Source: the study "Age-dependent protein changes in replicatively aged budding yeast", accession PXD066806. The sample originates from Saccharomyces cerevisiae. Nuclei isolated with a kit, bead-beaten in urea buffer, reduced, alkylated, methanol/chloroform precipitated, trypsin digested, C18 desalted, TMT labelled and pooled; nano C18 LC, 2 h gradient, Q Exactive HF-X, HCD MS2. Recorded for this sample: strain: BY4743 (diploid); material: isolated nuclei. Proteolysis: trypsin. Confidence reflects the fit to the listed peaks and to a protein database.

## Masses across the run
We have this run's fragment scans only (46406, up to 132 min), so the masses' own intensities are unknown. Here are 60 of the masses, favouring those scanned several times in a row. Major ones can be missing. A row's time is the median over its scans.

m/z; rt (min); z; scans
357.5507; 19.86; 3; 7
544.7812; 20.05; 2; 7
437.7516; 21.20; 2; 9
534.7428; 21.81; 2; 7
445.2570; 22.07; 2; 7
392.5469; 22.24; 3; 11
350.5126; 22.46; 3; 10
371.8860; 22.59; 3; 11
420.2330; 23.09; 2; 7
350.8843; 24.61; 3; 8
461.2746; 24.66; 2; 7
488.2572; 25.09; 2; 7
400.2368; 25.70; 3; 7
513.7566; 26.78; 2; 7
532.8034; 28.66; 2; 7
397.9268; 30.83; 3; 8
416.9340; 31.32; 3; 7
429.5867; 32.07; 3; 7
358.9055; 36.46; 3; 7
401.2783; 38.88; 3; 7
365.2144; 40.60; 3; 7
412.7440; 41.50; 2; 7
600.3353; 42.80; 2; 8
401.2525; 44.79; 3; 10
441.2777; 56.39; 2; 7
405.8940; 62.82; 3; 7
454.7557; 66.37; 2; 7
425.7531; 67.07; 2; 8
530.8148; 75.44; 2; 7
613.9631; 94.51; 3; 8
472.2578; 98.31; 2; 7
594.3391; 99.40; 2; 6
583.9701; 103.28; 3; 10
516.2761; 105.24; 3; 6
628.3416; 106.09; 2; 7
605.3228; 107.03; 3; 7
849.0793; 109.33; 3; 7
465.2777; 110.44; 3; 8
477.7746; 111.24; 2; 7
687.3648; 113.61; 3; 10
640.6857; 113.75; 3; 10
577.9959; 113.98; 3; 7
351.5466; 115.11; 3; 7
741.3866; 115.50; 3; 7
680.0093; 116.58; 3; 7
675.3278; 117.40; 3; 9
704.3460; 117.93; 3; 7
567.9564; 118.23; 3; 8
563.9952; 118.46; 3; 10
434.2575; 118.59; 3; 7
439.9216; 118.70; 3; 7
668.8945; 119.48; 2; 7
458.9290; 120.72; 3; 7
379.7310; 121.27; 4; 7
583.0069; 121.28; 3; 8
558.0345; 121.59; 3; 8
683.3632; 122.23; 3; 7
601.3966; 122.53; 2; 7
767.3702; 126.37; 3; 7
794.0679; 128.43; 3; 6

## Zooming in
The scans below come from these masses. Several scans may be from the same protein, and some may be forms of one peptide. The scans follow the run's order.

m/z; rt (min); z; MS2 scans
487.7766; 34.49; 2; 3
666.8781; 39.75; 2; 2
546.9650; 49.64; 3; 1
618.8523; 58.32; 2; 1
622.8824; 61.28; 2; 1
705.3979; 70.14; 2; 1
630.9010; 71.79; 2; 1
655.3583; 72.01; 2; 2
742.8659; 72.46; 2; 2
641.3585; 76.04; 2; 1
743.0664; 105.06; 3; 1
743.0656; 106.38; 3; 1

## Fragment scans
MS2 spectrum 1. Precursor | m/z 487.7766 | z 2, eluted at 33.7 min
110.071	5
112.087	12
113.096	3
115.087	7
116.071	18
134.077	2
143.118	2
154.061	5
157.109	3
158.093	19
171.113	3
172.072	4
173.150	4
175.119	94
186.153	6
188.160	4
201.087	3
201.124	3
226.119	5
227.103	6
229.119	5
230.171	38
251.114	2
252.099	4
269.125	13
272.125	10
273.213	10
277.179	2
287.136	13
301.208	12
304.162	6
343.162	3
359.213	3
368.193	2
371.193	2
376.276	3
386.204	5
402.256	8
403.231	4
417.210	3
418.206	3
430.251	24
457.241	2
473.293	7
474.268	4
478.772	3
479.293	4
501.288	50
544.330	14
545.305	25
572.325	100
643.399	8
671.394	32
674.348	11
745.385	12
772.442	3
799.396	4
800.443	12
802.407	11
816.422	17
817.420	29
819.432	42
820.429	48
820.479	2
Peak labels:
m/z 175.119: y1 +R
m/z 304.162: y2 +E
m/z 403.231: y3 +V
m/z 474.268: y4 +A
m/z 545.305: y5 +A
m/z 674.348: y6 +E
m/z 301.208: b1 +(tmt)-A
m/z 430.251: b2 +E
m/z 501.288: b3 +A
m/z 572.325: b4 +A
m/z 671.394: b5 +V
m/z 800.443: b6 +E
m/z 157.109: y1-H2O
m/z 158.093: y1-NH3
m/z 287.136: y2-NH3
m/z 386.204: y3-NH3
m/z 457.241: y4-NH3
m/z 273.213: a1
m/z 402.256: a2
m/z 473.293: a3
m/z 544.330: a4
m/z 643.399: a5
m/z 772.442: a6
m/z 478.772: precursor-H2O 2+
m/z 143.118: AV-CO internal
m/z 171.113: AV internal
m/z 201.087: EA internal
m/z 201.124: VE-CO internal
m/z 229.119: VE internal
m/z 272.125: EAA internal
m/z 371.193: EAAV internal
m/z 112.087: imm R-NH3
m/z 230.171: intact tag
Hits:
* (tmt)-AEAAVER: near certain, 99%

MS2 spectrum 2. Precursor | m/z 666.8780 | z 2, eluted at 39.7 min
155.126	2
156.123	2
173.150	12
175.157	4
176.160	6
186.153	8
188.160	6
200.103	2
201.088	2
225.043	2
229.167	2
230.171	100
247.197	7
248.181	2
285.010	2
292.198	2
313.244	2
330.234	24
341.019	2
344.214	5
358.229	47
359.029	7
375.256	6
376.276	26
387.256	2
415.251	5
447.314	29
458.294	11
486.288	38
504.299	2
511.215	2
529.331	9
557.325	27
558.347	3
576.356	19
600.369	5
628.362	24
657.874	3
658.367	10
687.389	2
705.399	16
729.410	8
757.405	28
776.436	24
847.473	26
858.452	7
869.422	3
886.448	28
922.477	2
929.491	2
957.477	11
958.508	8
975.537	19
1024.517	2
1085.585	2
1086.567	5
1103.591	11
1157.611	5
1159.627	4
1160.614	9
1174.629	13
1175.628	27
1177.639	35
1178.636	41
Peak labels:
m/z 376.276: y1 +K(tmt)
m/z 447.314: y2 +A
m/z 576.356: y3 +E
m/z 705.399: y4 +E
m/z 776.436: y5 +A
m/z 847.473: y6 +A
m/z 975.537: y7 +Q
m/z 358.229: b1 +(tmt)-Q
m/z 486.288: b2 +Q
m/z 557.325: b3 +A
m/z 628.362: b4 +A
m/z 757.405: b5 +E
m/z 886.448: b6 +E
m/z 957.477: b7 +A
m/z 558.347: y3-H2O
m/z 687.389: y4-H2O
m/z 958.508: y7-NH3
m/z 869.422: b6-NH3
m/z 330.234: a1
m/z 458.294: a2
m/z 529.331: a3
m/z 600.369: a4
m/z 729.410: a5
m/z 858.452: a6
m/z 929.491: a7
m/z 657.874: precursor-H2O 2+
m/z 658.367: precursor-NH3 2+
m/z 200.103: QA internal
m/z 201.088: AE internal
m/z 230.171: intact tag
Hits:
* (tmt)-QQAAEEAK(tmt): near certain, 99%

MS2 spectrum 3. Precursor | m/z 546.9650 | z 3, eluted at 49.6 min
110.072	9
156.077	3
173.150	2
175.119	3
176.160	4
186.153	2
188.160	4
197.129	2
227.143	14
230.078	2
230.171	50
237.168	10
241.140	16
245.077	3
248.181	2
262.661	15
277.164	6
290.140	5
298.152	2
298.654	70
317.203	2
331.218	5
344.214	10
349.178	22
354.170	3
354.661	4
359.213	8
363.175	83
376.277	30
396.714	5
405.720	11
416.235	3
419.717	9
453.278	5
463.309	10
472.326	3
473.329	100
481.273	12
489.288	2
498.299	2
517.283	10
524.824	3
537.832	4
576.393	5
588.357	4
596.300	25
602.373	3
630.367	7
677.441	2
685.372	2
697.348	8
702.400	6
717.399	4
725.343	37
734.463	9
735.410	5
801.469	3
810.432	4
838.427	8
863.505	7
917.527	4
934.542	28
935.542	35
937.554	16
Peak labels:
m/z 376.277: y1 +K(tmt)
m/z 473.329: y2 +P
m/z 237.168: y2 2+
m/z 588.357: y3 +D
m/z 702.400: y4 +N
m/z 801.469: y5 +V
m/z 344.214: b1 +(tmt)-N
m/z 481.273: b2 +H
m/z 241.140: b2 2+
m/z 596.300: b3 +D
m/z 298.654: b3 2+
m/z 725.343: b4 +E
m/z 363.175: b4 2+
m/z 838.427: b5 +I
m/z 419.717: b5 2+
m/z 685.372: y4-NH3
m/z 290.140: b3-NH3 2+
m/z 354.170: b4-H2O 2+
m/z 354.661: b4-NH3 2+
m/z 453.278: a2
m/z 697.348: a4
m/z 810.432: a5
m/z 230.078: ND internal
m/z 245.077: DE internal
m/z 110.072: imm H
m/z 230.171: intact tag
Hits:
* (tmt)-NHDEIVNDPK(tmt): near certain, 99%

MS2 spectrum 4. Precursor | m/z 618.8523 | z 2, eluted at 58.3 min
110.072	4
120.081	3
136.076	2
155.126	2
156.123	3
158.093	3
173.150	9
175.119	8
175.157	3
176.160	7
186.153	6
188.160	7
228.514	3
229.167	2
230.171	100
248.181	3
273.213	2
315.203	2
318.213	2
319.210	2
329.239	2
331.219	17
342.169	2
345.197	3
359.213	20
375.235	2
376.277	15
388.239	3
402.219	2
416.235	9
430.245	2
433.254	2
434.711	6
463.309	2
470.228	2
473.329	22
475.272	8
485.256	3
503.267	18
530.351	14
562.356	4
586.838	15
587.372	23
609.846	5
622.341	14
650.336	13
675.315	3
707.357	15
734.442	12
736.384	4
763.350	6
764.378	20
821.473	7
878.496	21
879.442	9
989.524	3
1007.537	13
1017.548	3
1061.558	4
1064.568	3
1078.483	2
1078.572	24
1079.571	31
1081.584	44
Peak labels:
m/z 376.277: y1 +K(tmt)
m/z 473.329: y2 +P
m/z 530.351: y3 +G
m/z 587.372: y4 +G
m/z 734.442: y5 +F
m/z 821.473: y6 +S
m/z 878.496: y7 +G
m/z 359.213: b1 +(tmt)-E
m/z 416.235: b2 +G
m/z 503.267: b3 +S
m/z 650.336: b4 +F
m/z 707.357: b5 +G
m/z 764.378: b6 +G
m/z 485.256: b3-H2O
m/z 331.219: a1
m/z 388.239: a2
m/z 475.272: a3
m/z 622.341: a4
m/z 736.384: a6
m/z 609.846: precursor-H2O 2+
m/z 120.081: imm F
m/z 230.171: intact tag
Hits:
* (tmt)-EGSFGGPK(tmt): near certain, 99%

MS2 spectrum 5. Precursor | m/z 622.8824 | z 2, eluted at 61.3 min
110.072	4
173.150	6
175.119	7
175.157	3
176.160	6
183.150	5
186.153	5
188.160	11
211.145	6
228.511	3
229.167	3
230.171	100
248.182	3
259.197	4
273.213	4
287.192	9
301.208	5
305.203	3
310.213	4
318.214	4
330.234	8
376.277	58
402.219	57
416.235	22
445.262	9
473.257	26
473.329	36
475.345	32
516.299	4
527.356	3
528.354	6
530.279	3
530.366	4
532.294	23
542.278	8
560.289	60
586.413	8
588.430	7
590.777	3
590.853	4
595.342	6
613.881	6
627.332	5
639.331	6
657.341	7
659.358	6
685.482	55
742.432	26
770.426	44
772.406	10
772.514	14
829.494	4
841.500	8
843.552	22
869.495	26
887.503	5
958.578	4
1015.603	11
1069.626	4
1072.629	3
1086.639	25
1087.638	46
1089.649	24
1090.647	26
Peak labels:
m/z 376.277: y1 +K(tmt)
m/z 475.345: y2 +V
m/z 588.430: y3 +I
m/z 685.482: y4 +P
m/z 772.514: y5 +S
m/z 843.552: y6 +A
m/z 958.578: y7 +D
m/z 287.192: b1 +(tmt)-G
m/z 402.219: b2 +D
m/z 473.257: b3 +A
m/z 560.289: b4 +S
m/z 657.341: b5 +P
m/z 770.426: b6 +I
m/z 869.495: b7 +V
m/z 542.278: b4-H2O
m/z 639.331: b5-H2O
m/z 259.197: a1
m/z 445.262: a3
m/z 532.294: a4
m/z 742.432: a6
m/z 841.500: a7
m/z 613.881: precursor-H2O 2+
m/z 183.150: PI-CO internal
m/z 211.145: PI internal
m/z 310.213: PIV internal
m/z 230.171: intact tag
Hits:
* (tmt)-GDASPIVK(tmt): near certain, 99%

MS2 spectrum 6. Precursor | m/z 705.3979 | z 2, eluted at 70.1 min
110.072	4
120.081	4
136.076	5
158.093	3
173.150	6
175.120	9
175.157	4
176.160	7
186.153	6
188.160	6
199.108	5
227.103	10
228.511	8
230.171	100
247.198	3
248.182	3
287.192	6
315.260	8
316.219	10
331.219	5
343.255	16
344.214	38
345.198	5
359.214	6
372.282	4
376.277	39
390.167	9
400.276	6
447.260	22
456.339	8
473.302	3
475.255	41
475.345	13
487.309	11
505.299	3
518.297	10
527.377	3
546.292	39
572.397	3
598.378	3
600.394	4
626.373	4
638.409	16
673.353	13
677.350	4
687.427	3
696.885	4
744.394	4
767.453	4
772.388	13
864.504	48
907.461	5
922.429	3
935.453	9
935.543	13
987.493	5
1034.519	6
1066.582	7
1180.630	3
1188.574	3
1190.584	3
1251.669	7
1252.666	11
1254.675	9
Peak labels:
m/z 376.277: y1 +K(tmt)
m/z 475.345: y2 +V
m/z 638.409: y3 +Y
m/z 767.453: y4 +E
m/z 864.504: y5 +P
m/z 935.543: y6 +A
m/z 1066.582: y7 +M
m/z 344.214: b1 +(tmt)-N
m/z 475.255: b2 +M
m/z 546.292: b3 +A
m/z 772.388: b5 +PE
m/z 935.453: b6 +Y
m/z 1034.519: b7 +V
m/z 316.219: a1
m/z 447.260: a2
m/z 518.297: a3
m/z 744.394: a5
m/z 907.461: a6
m/z 696.885: precursor-NH3 2+
m/z 199.108: PE-CO internal
m/z 227.103: PE internal
m/z 390.167: PEY internal
m/z 136.076: imm Y
m/z 230.171: intact tag
Hits:
* (tmt)-NMAPEYVK(tmt): near certain, 99%

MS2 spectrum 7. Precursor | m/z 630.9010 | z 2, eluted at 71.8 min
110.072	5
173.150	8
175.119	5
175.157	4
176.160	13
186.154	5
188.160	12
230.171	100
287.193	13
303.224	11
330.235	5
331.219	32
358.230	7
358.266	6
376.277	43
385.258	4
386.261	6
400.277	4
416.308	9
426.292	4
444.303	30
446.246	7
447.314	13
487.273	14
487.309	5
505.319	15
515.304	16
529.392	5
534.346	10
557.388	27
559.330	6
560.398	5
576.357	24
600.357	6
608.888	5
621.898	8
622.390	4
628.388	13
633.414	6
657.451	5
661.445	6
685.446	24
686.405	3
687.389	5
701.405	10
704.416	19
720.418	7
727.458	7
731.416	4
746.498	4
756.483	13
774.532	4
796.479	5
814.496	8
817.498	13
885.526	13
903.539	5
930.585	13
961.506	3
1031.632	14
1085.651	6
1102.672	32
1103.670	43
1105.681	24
Peak labels:
m/z 376.277: y1 +K(tmt)
m/z 447.314: y2 +A
m/z 534.346: y3 +S
m/z 633.414: y4 +V
m/z 746.498: y5 +I
m/z 287.193: b1 +(tmt)-G
m/z 386.261: b2 +V
m/z 515.304: b3 +E
m/z 628.388: b4 +I
m/z 727.458: b5 +V
m/z 814.496: b6 +S
m/z 885.526: b7 +A
m/z 796.479: b6-H2O
m/z 358.266: a2
m/z 487.309: a3
m/z 621.898: precursor-H2O 2+
m/z 622.390: precursor-NH3 2+
m/z 230.171: intact tag
Hits:
* (tmt)-GVEIVSAK(tmt): near certain, 99%

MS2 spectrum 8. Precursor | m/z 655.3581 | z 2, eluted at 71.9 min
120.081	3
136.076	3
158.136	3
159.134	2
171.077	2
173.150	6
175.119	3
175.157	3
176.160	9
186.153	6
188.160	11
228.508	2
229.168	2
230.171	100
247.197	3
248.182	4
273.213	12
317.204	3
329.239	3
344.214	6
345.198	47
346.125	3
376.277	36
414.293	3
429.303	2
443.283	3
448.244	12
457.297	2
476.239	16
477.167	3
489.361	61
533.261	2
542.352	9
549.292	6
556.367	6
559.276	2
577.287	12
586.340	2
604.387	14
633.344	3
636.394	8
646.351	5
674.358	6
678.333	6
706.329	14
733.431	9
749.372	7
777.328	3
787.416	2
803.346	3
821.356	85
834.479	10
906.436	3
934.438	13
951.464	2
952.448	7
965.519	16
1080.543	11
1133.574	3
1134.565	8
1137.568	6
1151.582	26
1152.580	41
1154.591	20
Peak labels:
m/z 376.277: y1 +K(tmt)
m/z 489.361: y2 +L
m/z 604.387: y3 +D
m/z 733.431: y4 +E
m/z 834.479: y5 +T
m/z 965.519: y6 +M
m/z 345.198: b1 +(tmt)-D
m/z 476.239: b2 +M
m/z 577.287: b3 +T
m/z 706.329: b4 +E
m/z 821.356: b5 +D
m/z 934.438: b6 +L
m/z 559.276: b3-H2O
m/z 803.346: b5-H2O
m/z 317.204: a1
m/z 448.244: a2
m/z 549.292: a3
m/z 678.333: a4
m/z 646.351: precursor-H2O 2+
m/z 346.125: TED internal
m/z 477.167: MTED internal
m/z 230.171: intact tag
Hits:
* (tmt)-DMTEDLK(tmt): near certain, 99%

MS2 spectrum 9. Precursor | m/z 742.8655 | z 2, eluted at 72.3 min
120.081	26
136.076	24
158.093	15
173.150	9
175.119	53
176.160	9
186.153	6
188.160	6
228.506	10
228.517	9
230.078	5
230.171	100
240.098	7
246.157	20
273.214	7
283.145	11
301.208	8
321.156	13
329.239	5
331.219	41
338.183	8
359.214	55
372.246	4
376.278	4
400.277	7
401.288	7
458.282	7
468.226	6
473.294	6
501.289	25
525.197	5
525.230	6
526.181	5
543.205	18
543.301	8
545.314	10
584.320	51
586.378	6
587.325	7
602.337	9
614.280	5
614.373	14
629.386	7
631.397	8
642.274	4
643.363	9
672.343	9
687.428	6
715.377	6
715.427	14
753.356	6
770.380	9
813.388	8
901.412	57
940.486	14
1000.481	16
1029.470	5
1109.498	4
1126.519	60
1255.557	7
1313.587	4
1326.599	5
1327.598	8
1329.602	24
Peak labels:
m/z 175.119: y1 +R
m/z 338.183: y2 +Y
m/z 584.320: y4 +VF
m/z 813.388: y6 +ND
m/z 1029.470: y8 +SE
m/z 1126.519: y9 +P
m/z 359.214: b1 +(tmt)-E
m/z 543.301: b3 +PS
m/z 672.343: b4 +E
m/z 901.412: b6 +ND
m/z 1000.481: b7 +V
m/z 158.093: y1-NH3
m/z 321.156: y2-NH3
m/z 468.226: y3-NH3
m/z 1109.498: y9-NH3
m/z 331.219: a1
m/z 230.078: ND internal
m/z 543.205: PSEND internal
m/z 642.274: PSENDV internal
m/z 120.081: imm F
m/z 136.076: imm Y
m/z 230.171: intact tag
Hits:
* (tmt)-EPSENDVFYR: near certain, 99%

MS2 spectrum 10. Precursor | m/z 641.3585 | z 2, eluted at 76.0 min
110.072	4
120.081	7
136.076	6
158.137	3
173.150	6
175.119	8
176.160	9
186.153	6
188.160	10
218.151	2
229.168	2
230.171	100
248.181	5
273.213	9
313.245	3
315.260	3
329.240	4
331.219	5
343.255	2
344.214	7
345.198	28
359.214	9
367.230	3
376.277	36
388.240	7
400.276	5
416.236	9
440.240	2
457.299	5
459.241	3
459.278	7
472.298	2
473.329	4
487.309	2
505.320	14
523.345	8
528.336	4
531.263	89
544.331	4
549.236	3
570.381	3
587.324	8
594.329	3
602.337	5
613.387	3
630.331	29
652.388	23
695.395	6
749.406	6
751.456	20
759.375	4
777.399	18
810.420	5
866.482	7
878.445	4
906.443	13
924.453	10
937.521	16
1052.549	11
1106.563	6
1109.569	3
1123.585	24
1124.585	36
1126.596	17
Peak labels:
m/z 376.277: y1 +K(tmt)
m/z 505.320: y2 +E
m/z 652.388: y3 +F
m/z 751.456: y4 +V
m/z 866.482: y5 +D
m/z 937.521: y6 +A
m/z 345.198: b1 +(tmt)-D
m/z 416.236: b2 +A
m/z 531.263: b3 +D
m/z 630.331: b4 +V
m/z 777.399: b5 +F
m/z 906.443: b6 +E
m/z 487.309: y2-H2O
m/z 367.230: y4-H2O 2+
m/z 388.240: a2
m/z 602.337: a4
m/z 749.406: a5
m/z 878.445: a6
m/z 120.081: imm F
m/z 230.171: intact tag
Hits:
* (tmt)-DADVFEK(tmt): near certain, 99%

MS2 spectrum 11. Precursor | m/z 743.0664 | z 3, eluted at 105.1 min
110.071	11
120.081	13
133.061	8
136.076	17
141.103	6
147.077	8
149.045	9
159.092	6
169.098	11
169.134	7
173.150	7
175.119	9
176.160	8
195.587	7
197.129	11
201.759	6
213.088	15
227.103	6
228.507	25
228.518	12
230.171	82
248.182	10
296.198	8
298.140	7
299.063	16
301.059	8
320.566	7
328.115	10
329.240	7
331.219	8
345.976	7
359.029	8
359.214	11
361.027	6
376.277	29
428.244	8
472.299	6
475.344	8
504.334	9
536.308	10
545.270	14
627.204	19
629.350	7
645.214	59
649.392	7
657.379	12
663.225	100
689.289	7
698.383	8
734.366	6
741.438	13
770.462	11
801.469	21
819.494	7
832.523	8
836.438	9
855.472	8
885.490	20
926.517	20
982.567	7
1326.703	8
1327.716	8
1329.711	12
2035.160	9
Peak labels:
m/z 376.277: y1 +K(tmt)
m/z 475.344: y2 +V
m/z 801.469: y5 +PDN
m/z 359.214: b1 +(tmt)-E
m/z 472.299: b2 +L
m/z 657.379: b4 +QG
m/z 770.462: b5 +I
m/z 885.490: b6 +D
m/z 331.219: a1
m/z 230.171: intact tag
Hits:
* (tmt)-ELQGIDPDETVPDNVK(tmt): very likely, 90%

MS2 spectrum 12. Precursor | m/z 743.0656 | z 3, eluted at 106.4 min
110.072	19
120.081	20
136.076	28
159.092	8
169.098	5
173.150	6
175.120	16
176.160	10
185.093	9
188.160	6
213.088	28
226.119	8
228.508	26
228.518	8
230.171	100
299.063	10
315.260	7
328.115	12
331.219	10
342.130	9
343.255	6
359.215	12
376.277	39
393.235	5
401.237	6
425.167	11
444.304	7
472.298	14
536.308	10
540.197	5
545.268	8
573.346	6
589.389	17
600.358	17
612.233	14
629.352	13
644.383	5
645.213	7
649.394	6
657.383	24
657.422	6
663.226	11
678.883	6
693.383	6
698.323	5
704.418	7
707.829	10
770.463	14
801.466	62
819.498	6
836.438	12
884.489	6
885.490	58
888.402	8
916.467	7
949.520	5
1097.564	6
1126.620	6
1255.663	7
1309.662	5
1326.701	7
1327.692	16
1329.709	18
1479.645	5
The same precursor as scan 11. The peaks in common include scan 11's b1, b2, b4, b5, b6, y1 and y5.
Peak labels:
m/z 376.277: y1 +K(tmt)
m/z 589.389: y3 +NV
m/z 704.418: y4 +D
m/z 801.466: y5 +P
m/z 401.237: y5 2+
m/z 359.215: b1 +(tmt)-E
m/z 472.298: b2 +L
m/z 600.358: b3 +Q
m/z 657.383: b4 +G
m/z 770.463: b5 +I
m/z 885.490: b6 +D
m/z 1097.564: b8 +PD
m/z 1309.662: b10-H2O
m/z 331.219: a1
m/z 444.304: a2
m/z 328.115: DPD internal
m/z 342.130: PDE internal
m/z 230.171: intact tag
Hits:
* (tmt)-ELQGIDPDETVPDNVK(tmt): near certain, 99%

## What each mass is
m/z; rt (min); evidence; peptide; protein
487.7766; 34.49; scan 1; (tmt)-AEAAVER; BRX1
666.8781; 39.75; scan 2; (tmt)-QQAAEEAK(tmt); BRX1
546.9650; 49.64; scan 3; (tmt)-NHDEIVNDPK(tmt); PDI1
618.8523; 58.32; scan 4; (tmt)-EGSFGGPK(tmt); BRX1
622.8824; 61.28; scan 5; (tmt)-GDASPIVK(tmt); PDI1
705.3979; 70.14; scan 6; (tmt)-NMAPEYVK(tmt); PDI1
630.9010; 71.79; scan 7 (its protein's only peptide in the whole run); (tmt)-GVEIVSAK(tmt); TIM44 (rests on one peptide)
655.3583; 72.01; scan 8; (tmt)-DMTEDLK(tmt); PDI1
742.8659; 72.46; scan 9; (tmt)-EPSENDVFYR; RPO31
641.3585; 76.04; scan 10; (tmt)-DADVFEK(tmt); PDI1
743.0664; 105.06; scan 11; (tmt)-ELQGIDPDETVPDNVK(tmt); RPO31
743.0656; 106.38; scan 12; (tmt)-ELQGIDPDETVPDNVK(tmt); RPO31

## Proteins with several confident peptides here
- Scans 1, 2 and 4: 3 peptides of Ribosome biogenesis protein BRX1 (BRX1, Q08235). These scans cover residues 228-235, 254-261 and 264-270 of its 291 residues.
- Scans 3, 5, 6, 8 and 10: 5 peptides of Protein disulfide-isomerase (PDI1, P17967). These scans cover residues 66-73, 225-231, 318-324, 359-366 and 385-394 of its 522 residues.
- Scans 9, 11 and 12: 2 peptides of DNA-directed RNA polymerase III subunit RPC1 (RPO31, P04051). These scans cover residues 1038-1053 and 1250-1259 of its 1460 residues.